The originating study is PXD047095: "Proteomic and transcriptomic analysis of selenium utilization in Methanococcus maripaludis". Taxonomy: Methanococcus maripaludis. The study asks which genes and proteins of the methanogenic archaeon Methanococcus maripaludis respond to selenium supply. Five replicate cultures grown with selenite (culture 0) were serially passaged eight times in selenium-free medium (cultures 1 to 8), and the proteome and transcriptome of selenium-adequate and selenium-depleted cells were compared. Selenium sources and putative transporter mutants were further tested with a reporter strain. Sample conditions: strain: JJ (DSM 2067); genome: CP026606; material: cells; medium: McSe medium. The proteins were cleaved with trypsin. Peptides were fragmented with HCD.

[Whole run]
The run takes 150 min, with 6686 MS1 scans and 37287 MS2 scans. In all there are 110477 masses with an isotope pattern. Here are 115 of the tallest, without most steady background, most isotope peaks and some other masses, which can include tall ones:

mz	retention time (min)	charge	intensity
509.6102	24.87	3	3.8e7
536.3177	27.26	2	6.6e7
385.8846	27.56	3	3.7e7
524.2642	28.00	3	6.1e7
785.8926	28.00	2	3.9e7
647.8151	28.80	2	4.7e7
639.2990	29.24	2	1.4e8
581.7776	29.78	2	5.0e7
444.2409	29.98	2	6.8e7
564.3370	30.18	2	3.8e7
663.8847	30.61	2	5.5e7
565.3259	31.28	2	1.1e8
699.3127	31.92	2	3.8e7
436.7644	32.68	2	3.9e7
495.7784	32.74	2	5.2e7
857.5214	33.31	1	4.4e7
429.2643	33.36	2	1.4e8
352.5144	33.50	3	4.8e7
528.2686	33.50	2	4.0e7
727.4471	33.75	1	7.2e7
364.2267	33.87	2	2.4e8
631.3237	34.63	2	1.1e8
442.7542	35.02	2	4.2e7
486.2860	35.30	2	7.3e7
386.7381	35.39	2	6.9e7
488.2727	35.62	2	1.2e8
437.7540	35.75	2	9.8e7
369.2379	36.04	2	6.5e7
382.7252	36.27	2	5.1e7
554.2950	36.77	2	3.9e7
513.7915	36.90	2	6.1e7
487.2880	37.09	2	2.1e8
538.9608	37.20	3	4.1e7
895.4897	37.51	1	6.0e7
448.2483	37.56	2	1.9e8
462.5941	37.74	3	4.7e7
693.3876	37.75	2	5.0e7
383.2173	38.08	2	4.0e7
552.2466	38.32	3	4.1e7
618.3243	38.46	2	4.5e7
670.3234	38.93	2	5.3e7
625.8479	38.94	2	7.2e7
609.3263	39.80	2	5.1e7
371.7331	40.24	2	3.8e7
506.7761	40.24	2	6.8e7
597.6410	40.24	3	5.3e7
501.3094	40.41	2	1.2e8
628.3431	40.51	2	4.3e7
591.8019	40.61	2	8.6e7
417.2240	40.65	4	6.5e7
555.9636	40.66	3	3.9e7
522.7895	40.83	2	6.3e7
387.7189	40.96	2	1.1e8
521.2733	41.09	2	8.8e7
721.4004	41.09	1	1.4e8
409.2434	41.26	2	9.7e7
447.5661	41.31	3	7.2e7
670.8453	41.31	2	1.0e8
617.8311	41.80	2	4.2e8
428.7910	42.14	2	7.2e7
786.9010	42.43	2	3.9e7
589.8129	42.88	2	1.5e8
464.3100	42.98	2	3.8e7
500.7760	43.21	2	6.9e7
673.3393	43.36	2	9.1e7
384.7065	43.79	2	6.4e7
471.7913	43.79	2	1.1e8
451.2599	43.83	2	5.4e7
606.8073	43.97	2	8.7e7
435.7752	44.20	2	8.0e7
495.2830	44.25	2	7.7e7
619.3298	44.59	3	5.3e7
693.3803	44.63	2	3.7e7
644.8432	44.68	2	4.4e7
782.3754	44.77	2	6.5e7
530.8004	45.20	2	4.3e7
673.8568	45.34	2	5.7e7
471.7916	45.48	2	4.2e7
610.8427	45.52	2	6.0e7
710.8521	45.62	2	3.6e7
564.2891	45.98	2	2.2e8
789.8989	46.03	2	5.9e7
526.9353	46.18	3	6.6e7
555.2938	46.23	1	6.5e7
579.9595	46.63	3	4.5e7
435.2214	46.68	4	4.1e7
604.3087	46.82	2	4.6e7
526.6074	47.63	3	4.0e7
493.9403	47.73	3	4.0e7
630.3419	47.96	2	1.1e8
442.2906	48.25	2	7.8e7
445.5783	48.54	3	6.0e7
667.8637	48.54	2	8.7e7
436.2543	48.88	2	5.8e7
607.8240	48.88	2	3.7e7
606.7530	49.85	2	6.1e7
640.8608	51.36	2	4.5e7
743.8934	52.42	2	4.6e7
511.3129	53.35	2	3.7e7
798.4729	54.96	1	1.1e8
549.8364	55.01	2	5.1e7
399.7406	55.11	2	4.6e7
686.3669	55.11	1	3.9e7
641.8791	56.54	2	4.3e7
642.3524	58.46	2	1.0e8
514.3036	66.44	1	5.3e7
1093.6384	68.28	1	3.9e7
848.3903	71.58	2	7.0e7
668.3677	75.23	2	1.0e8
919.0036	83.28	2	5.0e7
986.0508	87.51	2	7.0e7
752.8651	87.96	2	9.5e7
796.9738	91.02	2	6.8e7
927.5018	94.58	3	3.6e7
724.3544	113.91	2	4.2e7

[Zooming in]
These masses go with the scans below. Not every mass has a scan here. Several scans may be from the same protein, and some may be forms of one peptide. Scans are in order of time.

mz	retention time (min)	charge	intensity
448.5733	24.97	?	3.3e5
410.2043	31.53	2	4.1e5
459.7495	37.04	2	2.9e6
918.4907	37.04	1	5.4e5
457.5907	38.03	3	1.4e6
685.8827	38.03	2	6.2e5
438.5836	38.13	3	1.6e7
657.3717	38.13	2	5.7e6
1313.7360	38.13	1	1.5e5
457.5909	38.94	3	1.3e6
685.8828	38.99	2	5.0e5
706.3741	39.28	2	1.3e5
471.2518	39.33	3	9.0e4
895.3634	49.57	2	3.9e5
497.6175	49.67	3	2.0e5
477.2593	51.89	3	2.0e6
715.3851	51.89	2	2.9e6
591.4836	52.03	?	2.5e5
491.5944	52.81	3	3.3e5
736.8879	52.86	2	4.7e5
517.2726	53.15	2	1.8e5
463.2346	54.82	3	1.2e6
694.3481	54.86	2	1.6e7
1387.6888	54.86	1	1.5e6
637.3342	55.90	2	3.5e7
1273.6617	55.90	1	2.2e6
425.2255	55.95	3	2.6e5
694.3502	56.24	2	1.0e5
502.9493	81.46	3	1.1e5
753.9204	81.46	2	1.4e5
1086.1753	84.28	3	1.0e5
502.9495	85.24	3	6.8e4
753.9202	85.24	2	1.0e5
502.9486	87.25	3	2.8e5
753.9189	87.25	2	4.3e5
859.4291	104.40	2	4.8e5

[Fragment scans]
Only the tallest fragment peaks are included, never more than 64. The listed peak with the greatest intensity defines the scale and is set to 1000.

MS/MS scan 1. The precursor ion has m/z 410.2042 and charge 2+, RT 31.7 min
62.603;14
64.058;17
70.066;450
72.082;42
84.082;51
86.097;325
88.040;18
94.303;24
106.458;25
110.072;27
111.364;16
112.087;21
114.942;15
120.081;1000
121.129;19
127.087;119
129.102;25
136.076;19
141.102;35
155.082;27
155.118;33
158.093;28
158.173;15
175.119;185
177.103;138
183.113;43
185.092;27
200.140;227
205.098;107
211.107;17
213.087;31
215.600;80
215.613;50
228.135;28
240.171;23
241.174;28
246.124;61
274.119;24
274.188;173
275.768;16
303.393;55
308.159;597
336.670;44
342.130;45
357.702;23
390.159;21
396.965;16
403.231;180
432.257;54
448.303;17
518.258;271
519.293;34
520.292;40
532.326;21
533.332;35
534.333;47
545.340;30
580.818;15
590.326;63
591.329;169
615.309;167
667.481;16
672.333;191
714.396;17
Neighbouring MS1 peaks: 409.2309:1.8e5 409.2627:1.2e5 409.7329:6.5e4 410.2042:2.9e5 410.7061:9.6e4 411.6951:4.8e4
First choice: FGPDEVR
Assignment confidence: near certain, 99%
Identified fragments:
70.07 → imm P
72.08 → imm V
88.04 → imm D
112.09 → imm R-NH3
120.08 → imm F
127.09 → internal-GP-CO
155.08 → internal-GP
158.09 → y1-NH3
175.12 → y1
177.10 → a2
185.09 → internal-PD-CO
205.10 → b2
213.09 → internal-PD
274.19 → y2
308.16 → y5++
336.67 → y6++
342.13 → internal-PDE
403.23 → y3
518.26 → y4
615.31 → y5
672.33 → y6

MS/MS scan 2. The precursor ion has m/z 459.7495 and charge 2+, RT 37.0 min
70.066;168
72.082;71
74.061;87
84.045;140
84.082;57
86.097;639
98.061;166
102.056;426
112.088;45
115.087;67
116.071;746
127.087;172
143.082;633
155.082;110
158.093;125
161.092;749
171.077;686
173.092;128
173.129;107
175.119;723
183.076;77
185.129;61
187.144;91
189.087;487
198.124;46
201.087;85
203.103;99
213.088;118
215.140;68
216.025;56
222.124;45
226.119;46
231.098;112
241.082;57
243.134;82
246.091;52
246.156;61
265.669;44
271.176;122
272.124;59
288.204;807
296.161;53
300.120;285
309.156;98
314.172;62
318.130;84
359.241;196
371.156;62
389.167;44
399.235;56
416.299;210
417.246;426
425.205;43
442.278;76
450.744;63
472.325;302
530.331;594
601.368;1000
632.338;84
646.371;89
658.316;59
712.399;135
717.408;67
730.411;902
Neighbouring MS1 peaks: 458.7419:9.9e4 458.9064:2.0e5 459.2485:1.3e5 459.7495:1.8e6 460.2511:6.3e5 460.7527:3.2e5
First choice: STEALELR
Assignment confidence: near certain, 99%
Identified fragments:
74.06 → imm T
84.05 → imm E-H2O
86.10 → imm L/I
102.06 → imm E
112.09 → imm R-NH3
158.09 → y1-NH3
161.09 → a2
171.08 → b2-H2O
173.09 → internal-EA-CO
175.12 → y1
183.08 → internal-EA-H2O
185.13 → internal-AL
189.09 → b2
201.09 → internal-EA
203.10 → internal-TE-CO
213.09 → internal-TE-H2O
215.14 → internal-LE-CO
231.10 → internal-TE
243.13 → internal-LE
265.67 → y4++
271.18 → y2-NH3
288.20 → y2
296.16 → internal-EAL-H2O
300.12 → b3-H2O
314.17 → internal-EAL
318.13 → b3
371.16 → b4-H2O
389.17 → b4
399.24 → y3-H2O
417.25 → y3
450.74 → prec-H2O++
530.33 → y4
601.37 → y5
712.40 → y6-H2O
730.41 → y6

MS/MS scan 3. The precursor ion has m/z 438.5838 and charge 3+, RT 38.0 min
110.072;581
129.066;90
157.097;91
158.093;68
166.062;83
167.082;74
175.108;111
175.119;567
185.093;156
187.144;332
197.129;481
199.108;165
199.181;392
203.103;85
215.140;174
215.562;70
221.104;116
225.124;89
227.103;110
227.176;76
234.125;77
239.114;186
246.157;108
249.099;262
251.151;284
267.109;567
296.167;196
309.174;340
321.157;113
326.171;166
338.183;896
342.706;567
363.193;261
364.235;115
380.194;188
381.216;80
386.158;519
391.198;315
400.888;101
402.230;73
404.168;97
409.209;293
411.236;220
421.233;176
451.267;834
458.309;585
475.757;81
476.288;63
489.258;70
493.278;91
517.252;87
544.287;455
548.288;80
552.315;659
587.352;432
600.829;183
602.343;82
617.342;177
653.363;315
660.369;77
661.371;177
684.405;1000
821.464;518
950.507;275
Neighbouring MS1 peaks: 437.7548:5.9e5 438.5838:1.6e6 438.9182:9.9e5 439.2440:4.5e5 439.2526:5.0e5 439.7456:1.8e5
First choice: ILHEHPEGLIR
Assignment confidence: near certain, 99%
Identified fragments:
110.07 → imm H
158.09 → y1-NH3
175.12 → y1
199.18 → a2
227.18 → b2
342.71 → y6++
363.19 → y9+++
364.24 → b3
380.19 → internal-LHE
386.16 → internal-HEH-H2O
400.89 → y10+++
402.23 → y7-H2O++
404.17 → internal-HEH
411.24 → y7++
458.31 → y4
475.76 → y8++
493.28 → b4
517.25 → internal-LHEH
544.29 → y9++
587.35 → y5
600.83 → y10++
684.41 → y6
821.46 → y7
950.51 → y8

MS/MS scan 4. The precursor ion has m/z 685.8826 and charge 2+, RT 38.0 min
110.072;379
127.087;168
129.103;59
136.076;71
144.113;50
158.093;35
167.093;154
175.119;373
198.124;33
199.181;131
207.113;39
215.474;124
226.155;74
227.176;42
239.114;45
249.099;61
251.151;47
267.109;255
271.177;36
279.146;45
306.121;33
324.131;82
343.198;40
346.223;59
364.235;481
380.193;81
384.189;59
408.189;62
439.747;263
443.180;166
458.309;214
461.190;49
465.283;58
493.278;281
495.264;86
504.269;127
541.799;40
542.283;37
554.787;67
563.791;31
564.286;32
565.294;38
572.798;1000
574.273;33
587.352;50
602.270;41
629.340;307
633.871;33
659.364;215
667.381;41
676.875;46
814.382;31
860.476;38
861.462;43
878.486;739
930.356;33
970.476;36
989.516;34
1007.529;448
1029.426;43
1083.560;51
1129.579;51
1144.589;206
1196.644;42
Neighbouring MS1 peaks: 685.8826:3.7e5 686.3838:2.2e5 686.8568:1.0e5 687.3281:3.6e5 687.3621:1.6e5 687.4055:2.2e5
Compared with scan 3, this peptide measures about 57.02 Da heavier. Shared peaks include that scan's b2, b3, b4, y1, y4 and y5. Moved by the same mass, divided by the ion's charge: scan 3's y7 to 878.49, y7++ to 439.75, y8 to 1007.53, y8++ to 504.27, y9++ to 572.80.
First choice: ILHEH(+57.02)PEGLIR
Assignment confidence: likely, 70%
Identified fragments:
110.07 → imm H
158.09 → y1-NH3
175.12 → y1
199.18 → a2
227.18 → b2
239.11 → internal-HE-CO
249.10 → internal-HE-H2O
251.15 → internal-LH
267.11 → internal-HE
271.18 → y2-NH3
306.12 → internal-EH(+57.02)-H2O
324.13 → internal-EH(+57.02)
346.22 → b3-H2O
364.24 → b3
380.19 → internal-LHE
439.75 → y7++
443.18 → internal-HEH(+57.02)-H2O
458.31 → y4
461.19 → internal-HEH(+57.02)
465.28 → a4
493.28 → b4
495.26 → y8-H2O++
504.27 → y8++
542.28 → b9++
563.79 → y9-H2O++
564.29 → y9-NH3++
572.80 → y9++
574.27 → internal-LHEH(+57.02)
587.35 → y5
629.34 → y10++
667.38 → y6-NH3
676.88 → prec-H2O++
860.48 → y7-H2O
861.46 → y7-NH3
878.49 → y7
970.48 → b8
989.52 → y8-H2O
1007.53 → y8
1083.56 → b9
1144.59 → y9
1196.64 → b10

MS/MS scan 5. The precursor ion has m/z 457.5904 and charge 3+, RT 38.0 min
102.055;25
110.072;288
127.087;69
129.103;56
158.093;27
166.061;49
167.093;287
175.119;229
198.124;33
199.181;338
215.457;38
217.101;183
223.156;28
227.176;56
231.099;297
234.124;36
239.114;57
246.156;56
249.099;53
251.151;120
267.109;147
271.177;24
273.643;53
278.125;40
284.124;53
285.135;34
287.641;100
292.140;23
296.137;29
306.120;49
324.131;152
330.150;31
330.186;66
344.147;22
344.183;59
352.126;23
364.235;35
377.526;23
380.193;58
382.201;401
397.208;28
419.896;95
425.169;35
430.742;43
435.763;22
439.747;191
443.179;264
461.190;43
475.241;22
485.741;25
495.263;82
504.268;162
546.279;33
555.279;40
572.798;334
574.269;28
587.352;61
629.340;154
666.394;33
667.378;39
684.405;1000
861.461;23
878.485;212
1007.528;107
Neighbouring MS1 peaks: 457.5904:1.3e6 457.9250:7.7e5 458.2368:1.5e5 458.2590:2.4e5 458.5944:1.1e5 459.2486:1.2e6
Relative to scan 3, the neutral mass is about 57.02 Da heavier. Shared peaks include scan 3's b2, b3, y1, y5 and y6. Shifted by that mass, divided by the ion's charge: scan 3's y7 to 878.49, y7++ to 439.75, y8 to 1007.53, y8++ to 504.27, y9++ to 572.80.
First choice: ILHEH(+57.02)PEGLIR
Assignment confidence: very likely, 90%
Identified fragments:
102.06 → imm E
110.07 → imm H
158.09 → y1-NH3
175.12 → y1
199.18 → a2
223.16 → internal-LH-CO
227.18 → b2
239.11 → internal-HE-CO
249.10 → internal-HE-H2O
251.15 → internal-LH
267.11 → internal-HE
271.18 → y2-NH3
284.12 → internal-PEG
292.14 → internal-H(+57.02)P
296.14 → internal-EH(+57.02)-CO
306.12 → internal-EH(+57.02)-H2O
324.13 → internal-EH(+57.02)
344.18 → b5++
364.24 → b3
380.19 → internal-LHE
382.20 → y9+++
397.21 → internal-PEGL
419.90 → y10+++
430.74 → y7-H2O++
439.75 → y7++
443.18 → internal-HEH(+57.02)-H2O
461.19 → internal-HEH(+57.02)
485.74 → b8++
495.26 → y8-H2O++
504.27 → y8++
572.80 → y9++
587.35 → y5
629.34 → y10++
666.39 → y6-H2O
667.38 → y6-NH3
684.41 → y6
861.46 → y7-NH3
878.49 → y7
1007.53 → y8

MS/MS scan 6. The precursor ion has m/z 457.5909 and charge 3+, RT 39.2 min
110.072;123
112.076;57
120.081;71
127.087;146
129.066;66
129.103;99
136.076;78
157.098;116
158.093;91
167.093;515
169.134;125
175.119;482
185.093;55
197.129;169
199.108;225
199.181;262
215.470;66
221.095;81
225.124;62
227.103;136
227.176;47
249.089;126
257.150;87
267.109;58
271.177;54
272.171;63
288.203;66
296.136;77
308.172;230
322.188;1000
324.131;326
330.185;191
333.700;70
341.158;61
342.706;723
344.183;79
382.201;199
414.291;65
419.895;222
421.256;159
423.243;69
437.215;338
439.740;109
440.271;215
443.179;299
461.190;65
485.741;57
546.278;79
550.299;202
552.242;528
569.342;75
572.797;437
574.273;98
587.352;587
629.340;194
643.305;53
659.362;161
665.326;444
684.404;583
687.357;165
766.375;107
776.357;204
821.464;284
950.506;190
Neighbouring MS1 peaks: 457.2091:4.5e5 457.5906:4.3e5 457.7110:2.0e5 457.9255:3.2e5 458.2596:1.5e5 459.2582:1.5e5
Same precursor as scan 5. A modification may sit on another residue here, which would move the fragments between the two sites. Shared peaks include that scan's b8++, y1, y5, y6, y9++, y9+++, y10++ and y10+++.
First choice: ILH(+57.02)EHPEGLIR
Assignment confidence: very likely, 90%
Identified fragments:
110.07 → imm H
158.09 → y1-NH3
175.12 → y1
199.18 → a2
227.18 → b2
271.18 → y2-NH3
288.20 → y2
333.70 → y6-H2O++
342.71 → y6++
344.18 → b5++
382.20 → y9+++
419.90 → y10+++
421.26 → b3
437.22 → internal-LH(+57.02)E
443.18 → internal-H(+57.02)EH-H2O
461.19 → internal-H(+57.02)EH
485.74 → b8++
550.30 → b4
569.34 → y5-H2O
572.80 → y9++
574.27 → internal-LH(+57.02)EH
587.35 → y5
629.34 → y10++
659.36 → a5
684.40 → y6
687.36 → b5
821.46 → y7
950.51 → y8

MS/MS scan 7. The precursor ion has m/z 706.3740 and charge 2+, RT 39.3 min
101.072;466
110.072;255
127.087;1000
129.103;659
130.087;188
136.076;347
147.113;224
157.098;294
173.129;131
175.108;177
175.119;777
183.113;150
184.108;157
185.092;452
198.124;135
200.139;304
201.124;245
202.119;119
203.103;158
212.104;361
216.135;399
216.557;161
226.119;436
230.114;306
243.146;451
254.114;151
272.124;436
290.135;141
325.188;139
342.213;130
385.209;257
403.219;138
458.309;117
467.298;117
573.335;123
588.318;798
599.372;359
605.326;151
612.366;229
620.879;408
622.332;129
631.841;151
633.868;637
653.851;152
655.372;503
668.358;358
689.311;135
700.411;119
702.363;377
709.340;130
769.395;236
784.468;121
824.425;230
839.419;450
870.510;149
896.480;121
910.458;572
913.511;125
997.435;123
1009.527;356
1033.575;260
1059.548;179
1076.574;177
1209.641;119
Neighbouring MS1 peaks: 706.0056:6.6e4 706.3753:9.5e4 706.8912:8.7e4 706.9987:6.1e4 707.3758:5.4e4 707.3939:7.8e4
First choice: TTSLVAHNPAC(+57.02)IK
Assignment confidence: near certain, 99%
Identified fragments:
110.07 → imm H
129.10 → y1-H2O
130.09 → y1-NH3
147.11 → y1
175.11 → a2
185.09 → b2-H2O
203.10 → b2
272.12 → b3-H2O
290.14 → b3
385.21 → b4-H2O
403.22 → b4
588.32 → y5
605.33 → y11++
702.36 → y6
824.43 → b8
839.42 → y7
910.46 → y8
1009.53 → y9
1209.64 → y11

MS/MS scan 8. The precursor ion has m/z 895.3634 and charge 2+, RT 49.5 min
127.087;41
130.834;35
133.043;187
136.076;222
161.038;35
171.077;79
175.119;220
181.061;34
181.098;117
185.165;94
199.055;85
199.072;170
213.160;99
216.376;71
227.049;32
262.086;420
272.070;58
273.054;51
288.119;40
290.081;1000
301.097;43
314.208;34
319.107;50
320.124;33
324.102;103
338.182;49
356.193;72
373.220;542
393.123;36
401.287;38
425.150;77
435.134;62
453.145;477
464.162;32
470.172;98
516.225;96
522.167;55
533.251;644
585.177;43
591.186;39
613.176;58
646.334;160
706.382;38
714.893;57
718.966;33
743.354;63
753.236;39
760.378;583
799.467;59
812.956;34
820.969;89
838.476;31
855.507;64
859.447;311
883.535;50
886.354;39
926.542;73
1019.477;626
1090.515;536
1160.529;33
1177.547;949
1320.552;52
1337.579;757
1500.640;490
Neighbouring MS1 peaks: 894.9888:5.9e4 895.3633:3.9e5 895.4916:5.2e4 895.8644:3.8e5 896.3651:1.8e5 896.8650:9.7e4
First choice: C(+57.02)EYC(+57.02)SAC(+57.02)VNIC(+57.02)PTR
Assignment confidence: near certain, 99%
Identified fragments:
133.04 → a1
136.08 → imm Y
175.12 → y1
262.09 → a2
272.07 → b2-H2O
290.08 → b2
301.10 → internal-C(+57.02)SA-H2O
319.11 → internal-C(+57.02)SA
324.10 → internal-YC(+57.02)
356.19 → y3-NH3
373.22 → y3
425.15 → a3
435.13 → b3-H2O
453.15 → b3
516.23 → y4-NH3
533.25 → y4
585.18 → a4
613.18 → b4
646.33 → y5
743.35 → y6-NH3
753.24 → b6-H2O
760.38 → y6
859.45 → y7
886.35 → prec-H2O++
1019.48 → y8
1090.52 → y9
1160.53 → y10-NH3
1177.55 → y10
1320.55 → y11-NH3
1337.58 → y11
1500.64 → y12

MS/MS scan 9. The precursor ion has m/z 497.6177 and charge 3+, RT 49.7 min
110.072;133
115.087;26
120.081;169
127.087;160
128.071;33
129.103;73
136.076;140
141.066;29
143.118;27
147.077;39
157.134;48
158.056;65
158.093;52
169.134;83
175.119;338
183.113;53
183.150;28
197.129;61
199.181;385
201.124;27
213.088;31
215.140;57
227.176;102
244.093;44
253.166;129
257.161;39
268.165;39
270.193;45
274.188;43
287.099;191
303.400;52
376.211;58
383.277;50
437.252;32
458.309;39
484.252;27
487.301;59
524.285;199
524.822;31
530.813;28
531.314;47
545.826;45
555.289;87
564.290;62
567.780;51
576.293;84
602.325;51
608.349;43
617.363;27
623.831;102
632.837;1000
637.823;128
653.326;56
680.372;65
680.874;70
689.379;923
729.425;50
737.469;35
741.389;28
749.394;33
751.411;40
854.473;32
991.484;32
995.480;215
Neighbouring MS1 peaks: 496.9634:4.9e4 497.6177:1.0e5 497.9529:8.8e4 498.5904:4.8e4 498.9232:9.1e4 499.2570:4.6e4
First choice: ILIRPSGTESYVR
Assignment confidence: near certain, 99%
Identified fragments:
136.08 → imm Y
158.09 → y1-NH3
175.12 → y1
199.18 → a2
227.18 → b2
257.16 → y2-NH3
270.19 → internal-IR
274.19 → y2
383.28 → internal-LIR
437.25 → y3
524.29 → y4
567.78 → y10-NH3++
576.29 → y10++
623.83 → y11-H2O++
632.84 → y11++
653.33 → y5
680.37 → y12-H2O++
680.87 → y12-H2O++ isotope
689.38 → y12++
737.47 → b7
995.48 → y9

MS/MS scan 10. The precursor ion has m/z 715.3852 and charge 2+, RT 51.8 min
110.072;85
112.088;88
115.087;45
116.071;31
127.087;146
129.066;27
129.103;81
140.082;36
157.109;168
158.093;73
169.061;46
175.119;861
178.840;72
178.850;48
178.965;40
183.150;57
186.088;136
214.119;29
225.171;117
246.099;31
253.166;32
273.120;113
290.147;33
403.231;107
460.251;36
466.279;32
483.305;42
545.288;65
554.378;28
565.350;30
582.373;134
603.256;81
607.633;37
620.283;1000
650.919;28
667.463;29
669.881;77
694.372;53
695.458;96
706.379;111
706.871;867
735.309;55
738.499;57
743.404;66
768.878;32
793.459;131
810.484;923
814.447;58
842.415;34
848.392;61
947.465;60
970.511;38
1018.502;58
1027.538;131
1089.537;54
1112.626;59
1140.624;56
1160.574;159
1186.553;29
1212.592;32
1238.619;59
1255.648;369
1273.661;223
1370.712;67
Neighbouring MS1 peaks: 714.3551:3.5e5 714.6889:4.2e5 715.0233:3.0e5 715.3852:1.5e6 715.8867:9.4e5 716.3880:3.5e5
First choice: RIAAAVLDC(+57.02)GIDR
Assignment confidence: near certain, 99%
Identified fragments:
112.09 → imm R-NH3
157.11 → y1-H2O
158.09 → y1-NH3
175.12 → y1
214.12 → internal-AAA
253.17 → b2-NH3
273.12 → y2-NH3
290.15 → y2
403.23 → y3
460.25 → y4
466.28 → b5-NH3
483.31 → b5
554.38 → a6
565.35 → b6-NH3
582.37 → b6
603.26 → y5-NH3
620.28 → y5
667.46 → a7
695.46 → b7
706.38 → prec-H2O++
706.87 → prec-NH3++
735.31 → y6
793.46 → b8-NH3
810.48 → b8
848.39 → y7
947.47 → y8
970.51 → b9
1018.50 → y9
1027.54 → b10
1089.54 → y10
1112.63 → a11
1140.62 → b11
1160.57 → y11
1238.62 → b12-NH3
1255.65 → b12
1273.66 → y12

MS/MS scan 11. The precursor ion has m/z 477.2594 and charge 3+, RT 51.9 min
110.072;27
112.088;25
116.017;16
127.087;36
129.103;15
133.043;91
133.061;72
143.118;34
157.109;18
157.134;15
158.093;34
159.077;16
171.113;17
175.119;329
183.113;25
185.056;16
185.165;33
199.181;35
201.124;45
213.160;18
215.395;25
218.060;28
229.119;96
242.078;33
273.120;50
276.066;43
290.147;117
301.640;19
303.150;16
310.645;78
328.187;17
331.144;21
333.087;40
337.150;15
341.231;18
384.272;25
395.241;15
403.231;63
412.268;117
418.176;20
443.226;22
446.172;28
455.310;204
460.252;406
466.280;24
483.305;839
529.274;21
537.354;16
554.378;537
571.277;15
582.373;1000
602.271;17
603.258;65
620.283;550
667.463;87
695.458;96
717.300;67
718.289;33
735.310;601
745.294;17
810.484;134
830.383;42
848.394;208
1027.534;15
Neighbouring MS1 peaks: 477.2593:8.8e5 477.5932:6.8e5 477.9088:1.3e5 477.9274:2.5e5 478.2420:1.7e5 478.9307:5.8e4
Same neutral mass as scan 10, in a different charge state and at about the same time. The peaks in common include scan 10's b10, y1, y2, y3, y4, y5, y6 and y7.
First choice: RIAAAVLDC(+57.02)GIDR
Assignment confidence: near certain, 99%
Identified fragments:
112.09 → imm R-NH3
127.09 → b2-NH3++
133.04 → imm C(cam)
143.12 → internal-AV-CO
157.11 → y1-H2O
158.09 → y1-NH3
171.11 → internal-AV
175.12 → y1
185.17 → internal-VL-CO
201.12 → internal-LD-CO
213.16 → internal-VL
218.06 → internal-C(+57.02)G
229.12 → internal-LD
273.12 → y2-NH3
276.07 → internal-DC(+57.02)
290.15 → y2
301.64 → y5-H2O++
310.65 → y5++
328.19 → internal-VLD
331.14 → internal-C(+57.02)GI
333.09 → internal-DC(+57.02)G
341.23 → b3
384.27 → a4
395.24 → b4-NH3
403.23 → y3
412.27 → b4
443.23 → y4-NH3
446.17 → internal-LDC(+57.02)G
455.31 → a5
460.25 → y4
466.28 → b5-NH3
483.31 → b5
554.38 → a6
582.37 → b6
602.27 → y5-H2O
603.26 → y5-NH3
620.28 → y5
667.46 → a7
695.46 → b7
717.30 → y6-H2O
718.29 → y6-NH3
735.31 → y6
810.48 → b8
830.38 → y7-H2O
848.39 → y7
1027.53 → b10

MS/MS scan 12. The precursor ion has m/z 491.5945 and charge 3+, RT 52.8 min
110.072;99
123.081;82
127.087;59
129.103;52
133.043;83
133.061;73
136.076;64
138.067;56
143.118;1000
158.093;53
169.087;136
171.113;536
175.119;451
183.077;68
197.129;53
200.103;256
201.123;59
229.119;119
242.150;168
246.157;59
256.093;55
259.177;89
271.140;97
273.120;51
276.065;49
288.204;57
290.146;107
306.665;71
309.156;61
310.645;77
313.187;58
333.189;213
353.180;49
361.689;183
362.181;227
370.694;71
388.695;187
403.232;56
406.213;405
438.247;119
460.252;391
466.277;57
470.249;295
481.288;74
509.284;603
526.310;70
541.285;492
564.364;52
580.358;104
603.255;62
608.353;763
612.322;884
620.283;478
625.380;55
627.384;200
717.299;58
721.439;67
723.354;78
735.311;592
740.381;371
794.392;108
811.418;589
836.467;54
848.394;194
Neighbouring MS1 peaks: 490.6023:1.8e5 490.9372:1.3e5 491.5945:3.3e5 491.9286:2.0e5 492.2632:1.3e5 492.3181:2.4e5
Compared with scan 11, this peptide measures about 43.01 Da heavier. Recurring here: scan 11's y1, y2, y3, y4, y5, y5++, y6 and y7. Shifted by that mass: that scan's b5 to 526.31, b6 to 625.38.
First choice: (+43.01)-RIAAAVLDC(+57.02)GIDR
Assignment confidence: very likely, 85%
Identified fragments:
133.04 → imm C(cam)
158.09 → y1-NH3
175.12 → y1
242.15 → internal-AAV
273.12 → y2-NH3
290.15 → y2
310.65 → y5++
313.19 → internal-AAAV
403.23 → y3
438.25 → b4-NH3
460.25 → y4
509.28 → b5-NH3
526.31 → b5
603.26 → y5-NH3
608.35 → b6-NH3
620.28 → y5
625.38 → b6
717.30 → y6-H2O
721.44 → b7-NH3
735.31 → y6
836.47 → b8-NH3
848.39 → y7

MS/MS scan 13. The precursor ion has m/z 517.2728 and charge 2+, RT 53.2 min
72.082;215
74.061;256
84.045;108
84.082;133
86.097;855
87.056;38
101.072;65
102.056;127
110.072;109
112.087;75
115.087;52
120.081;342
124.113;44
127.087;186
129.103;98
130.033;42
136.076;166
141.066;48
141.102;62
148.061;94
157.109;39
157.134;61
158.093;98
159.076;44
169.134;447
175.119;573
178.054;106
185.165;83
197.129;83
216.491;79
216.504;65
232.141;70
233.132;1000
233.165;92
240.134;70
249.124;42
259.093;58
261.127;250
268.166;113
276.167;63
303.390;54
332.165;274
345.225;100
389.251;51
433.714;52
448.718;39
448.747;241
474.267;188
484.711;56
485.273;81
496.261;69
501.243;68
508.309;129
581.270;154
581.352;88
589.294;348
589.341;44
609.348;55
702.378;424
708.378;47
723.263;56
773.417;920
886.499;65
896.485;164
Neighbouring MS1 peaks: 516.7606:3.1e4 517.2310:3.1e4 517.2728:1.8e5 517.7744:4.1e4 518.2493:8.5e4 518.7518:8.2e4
First choice: M(+15.99)IAIDELGR
Assignment confidence: near certain, 99%
Identified fragments:
84.05 → imm E-H2O
86.10 → imm L/I
102.06 → imm E
112.09 → imm R-NH3
157.11 → y1-H2O
158.09 → y1-NH3
175.12 → y1
197.13 → b2-CH4SO
232.14 → y2
233.13 → a2
261.13 → b2
268.17 → b3-CH4SO
332.17 → b3
345.23 → y3
474.27 → y4
485.27 → prec-CH4SO++
589.29 → y5
702.38 → y6
773.42 → y7
886.50 → y8

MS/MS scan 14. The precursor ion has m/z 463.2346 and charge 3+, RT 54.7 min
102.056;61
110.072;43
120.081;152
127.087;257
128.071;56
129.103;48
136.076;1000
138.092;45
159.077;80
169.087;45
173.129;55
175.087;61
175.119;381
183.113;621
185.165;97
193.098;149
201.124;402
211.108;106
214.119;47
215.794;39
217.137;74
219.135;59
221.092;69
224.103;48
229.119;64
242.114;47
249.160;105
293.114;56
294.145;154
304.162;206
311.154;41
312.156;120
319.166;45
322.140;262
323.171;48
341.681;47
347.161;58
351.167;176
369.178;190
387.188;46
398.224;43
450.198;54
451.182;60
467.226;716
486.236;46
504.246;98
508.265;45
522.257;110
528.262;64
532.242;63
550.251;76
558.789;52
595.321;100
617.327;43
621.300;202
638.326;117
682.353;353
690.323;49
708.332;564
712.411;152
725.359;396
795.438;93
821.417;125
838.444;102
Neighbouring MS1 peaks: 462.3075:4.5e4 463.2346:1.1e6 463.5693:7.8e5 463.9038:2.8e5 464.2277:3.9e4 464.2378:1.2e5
First choice: EVTGYISK(+43.01)YER
Assignment confidence: very likely, 90%
Identified fragments:
102.06 → a1
136.08 → imm Y
159.08 → internal-TG
175.12 → y1
193.10 → internal-GY-CO
201.12 → a2
211.11 → b2-H2O
221.09 → internal-GY
229.12 → b2
293.11 → internal-YE
304.16 → y2
311.15 → y4-NH3++
312.16 → b3-H2O
322.14 → internal-TGY
369.18 → b4-H2O
387.19 → b4
450.20 → y3-NH3
467.23 → y3
522.26 → a5
532.24 → b5-H2O
550.25 → b5
621.30 → y4-NH3
638.33 → y4
708.33 → y5-NH3
725.36 → y5
821.42 → y6-NH3
838.44 → y6

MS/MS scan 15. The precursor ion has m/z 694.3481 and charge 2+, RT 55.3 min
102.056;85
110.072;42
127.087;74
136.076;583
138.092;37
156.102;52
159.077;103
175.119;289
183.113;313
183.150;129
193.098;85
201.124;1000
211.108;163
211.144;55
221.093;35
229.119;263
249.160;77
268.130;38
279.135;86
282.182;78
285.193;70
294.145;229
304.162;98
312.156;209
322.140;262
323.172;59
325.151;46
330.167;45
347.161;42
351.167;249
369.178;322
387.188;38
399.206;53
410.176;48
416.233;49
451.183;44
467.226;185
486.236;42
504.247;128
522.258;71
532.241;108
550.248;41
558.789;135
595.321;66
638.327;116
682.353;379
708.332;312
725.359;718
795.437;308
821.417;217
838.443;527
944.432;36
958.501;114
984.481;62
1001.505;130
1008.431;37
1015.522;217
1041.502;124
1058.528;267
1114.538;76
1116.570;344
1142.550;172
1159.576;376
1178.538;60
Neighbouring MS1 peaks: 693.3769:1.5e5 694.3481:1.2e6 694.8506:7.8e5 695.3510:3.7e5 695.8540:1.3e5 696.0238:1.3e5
Same neutral mass as scan 14, at another charge. The peaks in common include scan 14's b4, b5, y1, y2, y3, y4, y5 and y6.
First choice: EVTGYISK(+43.01)YER
Assignment confidence: very likely, 90%
Identified fragments:
102.06 → a1
136.08 → imm Y
159.08 → internal-TG
175.12 → y1
193.10 → internal-GY-CO
201.12 → a2
211.11 → b2-H2O
221.09 → internal-GY
229.12 → b2
304.16 → y2
312.16 → b3-H2O
322.14 → internal-TGY
330.17 → b3
369.18 → b4-H2O
387.19 → b4
467.23 → y3
522.26 → a5
532.24 → b5-H2O
550.25 → b5
638.33 → y4
708.33 → y5-NH3
725.36 → y5
821.42 → y6-NH3
838.44 → y6
984.48 → y7-NH3
1001.51 → y7
1041.50 → y8-NH3
1058.53 → y8
1142.55 → y9-NH3
1159.58 → y9

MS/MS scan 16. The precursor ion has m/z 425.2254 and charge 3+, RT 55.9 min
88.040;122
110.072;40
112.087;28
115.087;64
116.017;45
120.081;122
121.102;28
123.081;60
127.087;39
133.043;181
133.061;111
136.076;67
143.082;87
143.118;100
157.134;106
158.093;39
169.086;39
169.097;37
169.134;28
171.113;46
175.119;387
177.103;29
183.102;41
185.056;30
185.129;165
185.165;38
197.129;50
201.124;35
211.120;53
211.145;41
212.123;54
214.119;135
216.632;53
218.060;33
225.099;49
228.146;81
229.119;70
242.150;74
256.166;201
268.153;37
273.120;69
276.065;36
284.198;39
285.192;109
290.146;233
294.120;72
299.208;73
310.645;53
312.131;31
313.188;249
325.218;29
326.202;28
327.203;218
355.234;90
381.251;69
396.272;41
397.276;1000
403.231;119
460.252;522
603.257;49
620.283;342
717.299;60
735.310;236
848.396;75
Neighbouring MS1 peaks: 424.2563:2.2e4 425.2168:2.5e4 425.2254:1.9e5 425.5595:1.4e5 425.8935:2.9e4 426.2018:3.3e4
Compared with scan 10, the neutral mass is about 156.10 Da lighter. Shared peaks include that scan's y1, y2, y3, y4, y5, y6 and y7. Moved by the same mass: scan 10's b5 to 327.20 (b4 here).
First choice: IAAAVLDC(+57.02)GIDR
Assignment confidence: near certain, 99%
Identified fragments:
88.04 → imm D
112.09 → imm R-NH3
115.09 → internal-AA-CO
133.04 → imm C(cam)
143.08 → internal-AA
143.12 → internal-AV-CO
157.13 → a2
158.09 → y1-NH3
171.11 → internal-AV
175.12 → y1
185.13 → b2
201.12 → internal-LD-CO
214.12 → internal-AAA
218.06 → internal-C(+57.02)G
229.12 → internal-LD
242.15 → internal-AAV
256.17 → b3
273.12 → y2-NH3
276.07 → internal-DC(+57.02)
284.20 → internal-AVL
290.15 → y2
299.21 → a4
310.65 → y5++
313.19 → internal-AAAV
327.20 → b4
355.23 → internal-AAVL
403.23 → y3
460.25 → y4
603.26 → y5-NH3
620.28 → y5
717.30 → y6-H2O
735.31 → y6
848.40 → y7

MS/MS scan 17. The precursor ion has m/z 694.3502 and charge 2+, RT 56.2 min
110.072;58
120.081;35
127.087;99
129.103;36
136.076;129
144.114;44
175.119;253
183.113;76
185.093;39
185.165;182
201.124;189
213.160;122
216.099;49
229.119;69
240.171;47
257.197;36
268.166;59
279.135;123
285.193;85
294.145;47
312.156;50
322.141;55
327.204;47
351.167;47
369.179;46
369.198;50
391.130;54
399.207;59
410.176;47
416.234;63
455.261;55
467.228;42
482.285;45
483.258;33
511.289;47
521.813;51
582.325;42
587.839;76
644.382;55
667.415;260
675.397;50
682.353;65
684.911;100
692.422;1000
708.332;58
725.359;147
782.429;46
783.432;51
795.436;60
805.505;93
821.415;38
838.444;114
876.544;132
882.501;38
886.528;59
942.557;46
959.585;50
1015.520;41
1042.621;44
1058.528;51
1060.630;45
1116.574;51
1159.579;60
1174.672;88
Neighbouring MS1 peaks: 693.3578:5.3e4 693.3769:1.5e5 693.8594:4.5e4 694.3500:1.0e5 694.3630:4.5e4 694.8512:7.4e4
Same neutral mass as scan 14, at another charge, but 2 min later. Recurring here: scan 14's b2, y1, y3, y5 and y6.
First choice: EVTGYISK(+43.01)YER
Assignment confidence: very likely, 90%
Identified fragments:
136.08 → imm Y
175.12 → y1
201.12 → a2
229.12 → b2
312.16 → b3-H2O
322.14 → internal-TGY
369.18 → b4-H2O
467.23 → y3
708.33 → y5-NH3
725.36 → y5
821.42 → y6-NH3
838.44 → y6
1058.53 → y8
1159.58 → y9

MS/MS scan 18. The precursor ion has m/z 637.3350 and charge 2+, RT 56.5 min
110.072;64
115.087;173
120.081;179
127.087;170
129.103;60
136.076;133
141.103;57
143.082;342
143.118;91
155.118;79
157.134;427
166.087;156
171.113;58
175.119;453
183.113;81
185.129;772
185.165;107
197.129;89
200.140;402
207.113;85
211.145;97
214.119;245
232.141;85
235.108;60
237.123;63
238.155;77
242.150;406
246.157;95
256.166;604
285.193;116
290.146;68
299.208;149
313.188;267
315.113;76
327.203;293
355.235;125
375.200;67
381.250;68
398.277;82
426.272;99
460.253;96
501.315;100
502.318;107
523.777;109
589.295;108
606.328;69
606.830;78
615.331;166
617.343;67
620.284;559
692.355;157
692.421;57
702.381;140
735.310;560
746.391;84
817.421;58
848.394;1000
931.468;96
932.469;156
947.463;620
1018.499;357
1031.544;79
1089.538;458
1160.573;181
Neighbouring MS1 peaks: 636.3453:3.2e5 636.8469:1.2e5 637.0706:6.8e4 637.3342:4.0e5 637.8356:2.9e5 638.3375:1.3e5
The same neutral mass as scan 16, in a different charge state. Recurring here: scan 16's b3, b4, y1, y2, y4, y5, y6 and y7.
First choice: IAAAVLDC(+57.02)GIDR
Assignment confidence: near certain, 99%
Identified fragments:
115.09 → internal-AA-CO
143.08 → internal-AA
143.12 → internal-AV-CO
157.13 → a2
171.11 → internal-AV
175.12 → y1
185.13 → b2
214.12 → internal-AAA
238.16 → b3-H2O
242.15 → internal-AAV
256.17 → b3
290.15 → y2
299.21 → a4
313.19 → internal-AAAV
327.20 → b4
355.24 → internal-AAVL
398.28 → a5
426.27 → b5
460.25 → y4
620.28 → y5
735.31 → y6
848.39 → y7
947.46 → y8
1018.50 → y9
1089.54 → y10
1160.57 → y11

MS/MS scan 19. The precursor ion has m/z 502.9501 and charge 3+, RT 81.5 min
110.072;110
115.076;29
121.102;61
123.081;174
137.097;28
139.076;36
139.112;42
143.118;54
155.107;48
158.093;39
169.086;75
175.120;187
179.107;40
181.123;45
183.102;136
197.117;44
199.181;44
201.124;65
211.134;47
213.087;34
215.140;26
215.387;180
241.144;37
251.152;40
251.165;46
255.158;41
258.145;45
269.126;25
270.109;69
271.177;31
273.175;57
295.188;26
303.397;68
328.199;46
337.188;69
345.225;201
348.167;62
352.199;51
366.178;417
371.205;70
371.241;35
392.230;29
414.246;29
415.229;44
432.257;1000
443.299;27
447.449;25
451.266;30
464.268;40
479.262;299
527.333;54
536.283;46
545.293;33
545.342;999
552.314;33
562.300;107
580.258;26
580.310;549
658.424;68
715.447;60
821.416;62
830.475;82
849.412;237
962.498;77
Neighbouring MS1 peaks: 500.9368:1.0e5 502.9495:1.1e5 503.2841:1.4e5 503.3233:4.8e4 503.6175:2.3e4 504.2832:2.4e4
First choice: DIHLTPDGILSGLR
Assignment confidence: near certain, 99%
Identified fragments:
110.07 → imm H
158.09 → y1-NH3
175.12 → y1
201.12 → a2
213.09 → internal-PD
215.14 → internal-LT
251.15 → internal-IH
258.15 → internal-LSG
270.11 → internal-PDG
271.18 → y2-NH3
273.18 → y5++
328.20 → y3-NH3
345.23 → y3
348.17 → b3-H2O
352.20 → internal-HLT
366.18 → b3
414.25 → y4-H2O
415.23 → y4-NH3
432.26 → y4
451.27 → a4
464.27 → y9++
479.26 → b4
527.33 → y5-H2O
545.34 → y5
552.31 → a5
562.30 → b5-H2O
580.31 → b5
658.42 → y6
715.45 → y7
821.42 → a8
830.48 → y8
849.41 → b8
962.50 → b9

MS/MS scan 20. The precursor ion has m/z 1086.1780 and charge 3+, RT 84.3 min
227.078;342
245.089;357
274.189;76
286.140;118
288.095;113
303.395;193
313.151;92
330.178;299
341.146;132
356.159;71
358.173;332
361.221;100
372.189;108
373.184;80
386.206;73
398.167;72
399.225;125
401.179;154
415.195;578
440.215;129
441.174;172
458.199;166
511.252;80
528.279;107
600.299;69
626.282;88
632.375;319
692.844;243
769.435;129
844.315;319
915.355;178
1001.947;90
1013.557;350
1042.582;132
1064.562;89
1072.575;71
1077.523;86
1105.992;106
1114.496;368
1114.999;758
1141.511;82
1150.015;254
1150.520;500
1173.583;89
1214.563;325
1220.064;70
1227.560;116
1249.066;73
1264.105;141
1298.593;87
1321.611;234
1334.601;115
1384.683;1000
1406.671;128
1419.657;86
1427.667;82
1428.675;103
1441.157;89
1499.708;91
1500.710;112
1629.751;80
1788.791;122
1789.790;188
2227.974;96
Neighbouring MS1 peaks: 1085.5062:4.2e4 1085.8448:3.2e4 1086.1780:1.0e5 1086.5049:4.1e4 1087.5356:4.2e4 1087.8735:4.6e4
First choice: MSNIGIDVKAPENVC(+57.02)EDPNC(+57.02)PFHGTLSVR
Assignment confidence: very likely, 90%
Identified fragments:
274.19 → y2
286.14 → internal-GID
341.15 → internal-PEN
361.22 → y3
372.19 → internal-SNIG
399.23 → internal-IGID
440.22 → internal-PENV
632.38 → y6
692.84 → y12++
769.44 → y7
1013.56 → y9
1105.99 → y19-NH3++
1114.50 → y19++
1115.00 → y19++ isotope
1141.51 → y20-NH3++
1150.02 → y20++
1150.52 → y20++ isotope
1173.58 → y10
1384.68 → y12
1499.71 → y13
1500.71 → y13 isotope
1788.79 → y15
1789.79 → y15 isotope
2227.97 → y19

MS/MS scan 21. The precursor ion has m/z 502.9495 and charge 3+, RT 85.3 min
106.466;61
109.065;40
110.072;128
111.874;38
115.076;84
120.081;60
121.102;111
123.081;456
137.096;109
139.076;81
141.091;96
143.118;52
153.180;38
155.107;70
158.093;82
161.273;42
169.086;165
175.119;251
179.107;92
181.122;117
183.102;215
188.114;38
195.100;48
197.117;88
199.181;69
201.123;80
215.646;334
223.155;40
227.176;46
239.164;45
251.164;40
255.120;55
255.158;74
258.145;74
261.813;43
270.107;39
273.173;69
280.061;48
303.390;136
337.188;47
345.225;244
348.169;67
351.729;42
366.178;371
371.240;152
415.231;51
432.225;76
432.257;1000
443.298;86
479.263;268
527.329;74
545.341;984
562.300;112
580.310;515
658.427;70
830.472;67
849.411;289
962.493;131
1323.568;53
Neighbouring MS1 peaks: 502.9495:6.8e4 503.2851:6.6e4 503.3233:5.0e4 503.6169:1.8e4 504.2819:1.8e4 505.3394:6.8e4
Same precursor as scan 19, but 4 min later. The peaks in common include that scan's b9, y1, y3, y4, y5, y5++, y6 and y8.
First choice: DIHLTPDGILSGLR
Assignment confidence: near certain, 99%
Identified fragments:
110.07 → imm H
158.09 → y1-NH3
175.12 → y1
199.18 → internal-IL-CO
201.12 → a2
227.18 → internal-IL
258.15 → internal-LSG
270.11 → internal-PDG
273.17 → y5++
345.23 → y3
348.17 → b3-H2O
366.18 → b3
415.23 → y4-NH3
432.26 → y4
479.26 → b4
527.33 → y5-H2O
545.34 → y5
562.30 → b5-H2O
580.31 → b5
658.43 → y6
830.47 → y8
849.41 → b8
962.49 → b9

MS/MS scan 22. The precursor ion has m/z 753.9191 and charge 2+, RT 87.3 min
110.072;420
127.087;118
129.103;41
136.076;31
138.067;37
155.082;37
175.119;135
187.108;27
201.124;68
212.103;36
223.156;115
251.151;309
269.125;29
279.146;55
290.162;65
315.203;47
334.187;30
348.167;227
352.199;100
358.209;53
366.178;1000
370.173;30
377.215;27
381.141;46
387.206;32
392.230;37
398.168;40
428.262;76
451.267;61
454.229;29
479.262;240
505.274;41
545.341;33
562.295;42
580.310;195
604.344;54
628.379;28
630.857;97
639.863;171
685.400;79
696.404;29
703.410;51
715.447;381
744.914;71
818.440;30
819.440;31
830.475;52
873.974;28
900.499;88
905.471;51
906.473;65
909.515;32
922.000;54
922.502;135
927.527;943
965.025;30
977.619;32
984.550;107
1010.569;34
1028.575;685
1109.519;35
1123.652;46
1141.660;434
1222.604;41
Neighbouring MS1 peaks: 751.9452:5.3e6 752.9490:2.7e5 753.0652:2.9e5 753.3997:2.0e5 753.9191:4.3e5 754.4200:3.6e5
Same neutral mass as scan 21, in a different charge state, but 2 min later. Recurring here: scan 21's b3, b4, b5, y1, y5 and y8.
First choice: DIHLTPDGILSGLR
Assignment confidence: near certain, 99%
Identified fragments:
110.07 → imm H
175.12 → y1
201.12 → a2
223.16 → internal-IH-CO
251.15 → internal-IH
334.19 → internal-HLT-H2O
348.17 → b3-H2O
352.20 → internal-HLT
366.18 → b3
451.27 → a4
479.26 → b4
545.34 → y5
562.30 → b5-H2O
580.31 → b5
630.86 → y12-H2O++
639.86 → y12++
696.40 → y13++
715.45 → y7
744.91 → prec-H2O++
830.48 → y8
909.52 → y9-H2O
927.53 → y9
1010.57 → y10-H2O
1028.58 → y10
1123.65 → y11-H2O
1141.66 → y11

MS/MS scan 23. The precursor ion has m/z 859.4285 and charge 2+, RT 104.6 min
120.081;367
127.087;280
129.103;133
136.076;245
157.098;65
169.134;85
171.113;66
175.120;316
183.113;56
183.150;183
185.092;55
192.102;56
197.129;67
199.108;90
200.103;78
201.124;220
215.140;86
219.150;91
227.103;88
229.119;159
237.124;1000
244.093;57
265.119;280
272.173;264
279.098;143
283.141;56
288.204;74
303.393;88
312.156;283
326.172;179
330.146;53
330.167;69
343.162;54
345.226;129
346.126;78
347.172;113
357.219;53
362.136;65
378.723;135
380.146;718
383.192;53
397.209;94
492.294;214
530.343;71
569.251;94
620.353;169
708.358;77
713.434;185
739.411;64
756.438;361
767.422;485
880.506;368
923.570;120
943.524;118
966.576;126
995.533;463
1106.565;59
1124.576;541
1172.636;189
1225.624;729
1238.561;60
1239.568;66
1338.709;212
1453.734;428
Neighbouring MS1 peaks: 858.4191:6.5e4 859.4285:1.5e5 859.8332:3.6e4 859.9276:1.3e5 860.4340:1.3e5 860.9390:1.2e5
First choice: TYDLTEDIFQFGIR
Assignment confidence: near certain, 99%
Identified fragments:
120.08 → imm F
136.08 → imm Y
171.11 → internal-GI
175.12 → y1
197.13 → internal-LT-H2O
201.12 → internal-DL-CO
215.14 → internal-LT
229.12 → internal-DL
237.12 → a2
265.12 → b2
279.10 → internal-YD
288.20 → y2
312.16 → internal-DLT-H2O
330.17 → internal-DLT
345.23 → y3
346.13 → internal-TED
362.14 → b3-H2O
380.15 → b3
492.29 → y4
620.35 → y5
767.42 → y6
880.51 → y7
995.53 → y8
1106.57 → y9-H2O
1124.58 → y9
1225.62 → y10
1338.71 → y11
1453.73 → y12

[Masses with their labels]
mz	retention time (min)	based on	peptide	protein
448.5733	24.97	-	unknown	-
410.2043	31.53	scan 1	FGPDEVR	Agmatinase (A0A8T4H460)
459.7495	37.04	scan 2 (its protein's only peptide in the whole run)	STEALELR	alr (rests on one peptide)
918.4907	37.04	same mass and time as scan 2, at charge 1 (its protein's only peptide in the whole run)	STEALELR	alr (rests on one peptide)
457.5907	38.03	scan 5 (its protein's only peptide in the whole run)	ILHEH(+57.02)PEGLIR	DNA-binding transcriptional LysR family regulator (A0A7J9P391) (rests on one peptide)
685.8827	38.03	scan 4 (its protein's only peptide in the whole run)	ILHEH(+57.02)PEGLIR (uncertain)	DNA-binding transcriptional LysR family regulator (A0A7J9P391), if the peptide is right (rests on one peptide)
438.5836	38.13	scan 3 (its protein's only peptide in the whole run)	ILHEHPEGLIR	DNA-binding transcriptional LysR family regulator (A0A7J9P391) (rests on one peptide)
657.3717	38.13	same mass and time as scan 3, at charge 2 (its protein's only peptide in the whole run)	ILHEHPEGLIR	DNA-binding transcriptional LysR family regulator (A0A7J9P391) (rests on one peptide)
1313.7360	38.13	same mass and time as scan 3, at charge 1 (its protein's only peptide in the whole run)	ILHEHPEGLIR	DNA-binding transcriptional LysR family regulator (A0A7J9P391) (rests on one peptide)
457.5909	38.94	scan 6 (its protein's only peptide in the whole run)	ILH(+57.02)EHPEGLIR	DNA-binding transcriptional LysR family regulator (A0A7J9P391) (rests on one peptide)
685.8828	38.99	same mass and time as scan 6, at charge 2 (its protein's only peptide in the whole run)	ILH(+57.02)EHPEGLIR	DNA-binding transcriptional LysR family regulator (A0A7J9P391) (rests on one peptide)
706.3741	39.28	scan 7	TTSLVAHNPAC(+57.02)IK	rps17
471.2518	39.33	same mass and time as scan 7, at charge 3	TTSLVAHNPAC(+57.02)IK	rps17
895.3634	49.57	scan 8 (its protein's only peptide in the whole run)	C(+57.02)EYC(+57.02)SAC(+57.02)VNIC(+57.02)PTR	Energy-converting hydrogenase B subunit K (A0A8T4H2S6) (rests on one peptide)
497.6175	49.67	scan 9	ILIRPSGTESYVR	glmM
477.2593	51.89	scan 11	RIAAAVLDC(+57.02)GIDR	rpl19e
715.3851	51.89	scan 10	RIAAAVLDC(+57.02)GIDR	rpl19e
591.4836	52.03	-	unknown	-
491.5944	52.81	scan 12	(+43.01)-RIAAAVLDC(+57.02)GIDR	rpl19e
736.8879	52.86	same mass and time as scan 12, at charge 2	(+43.01)-RIAAAVLDC(+57.02)GIDR	rpl19e
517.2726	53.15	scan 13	M(+15.99)IAIDELGR	glmM
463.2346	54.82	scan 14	EVTGYISK(+43.01)YER	rps17
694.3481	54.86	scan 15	EVTGYISK(+43.01)YER	rps17
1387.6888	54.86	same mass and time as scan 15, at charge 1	EVTGYISK(+43.01)YER	rps17
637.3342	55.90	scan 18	IAAAVLDC(+57.02)GIDR	rpl19e
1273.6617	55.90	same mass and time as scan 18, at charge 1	IAAAVLDC(+57.02)GIDR	rpl19e
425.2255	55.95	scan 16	IAAAVLDC(+57.02)GIDR	rpl19e
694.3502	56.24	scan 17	EVTGYISK(+43.01)YER	rps17
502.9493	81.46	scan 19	DIHLTPDGILSGLR	glmM
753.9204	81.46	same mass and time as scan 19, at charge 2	DIHLTPDGILSGLR	glmM
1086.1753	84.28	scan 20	MSNIGIDVKAPENVC(+57.02)EDPNC(+57.02)PFHGTLSVR	rps17
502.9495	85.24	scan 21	DIHLTPDGILSGLR	glmM
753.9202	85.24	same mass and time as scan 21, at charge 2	DIHLTPDGILSGLR	glmM
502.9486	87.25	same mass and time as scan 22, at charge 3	DIHLTPDGILSGLR	glmM
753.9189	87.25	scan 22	DIHLTPDGILSGLR	glmM
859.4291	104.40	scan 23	TYDLTEDIFQFGIR	Agmatinase (A0A8T4H460)

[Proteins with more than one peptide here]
- Scans 1 and 23: 2 peptides of Agmatinase (HNP85_001300, A0A8T4H460). These scans cover residues 40-46 and 154-167 of its 282 residues.
- Scans 7, 14, 15, 17 and 20: 3 peptides of Small ribosomal subunit protein uS17 (rps17, Q6LXE4). These scans cover residues 1-29, 51-61 and 66-78 of its 109 residues.
- Scans 9, 13, 19, 21 and 22: 3 peptides of Phosphoglucosamine mutase (glmM, A0A2L1CCU1). These scans cover residues 242-250, 328-341 and 411-423 of its 452 residues.
- Scans 10, 11, 12, 16 and 18: 2 peptides of Large ribosomal subunit protein eL19 (rpl19e, A0A2L1CC59). These scans cover residues 8-20 of its 149 residues.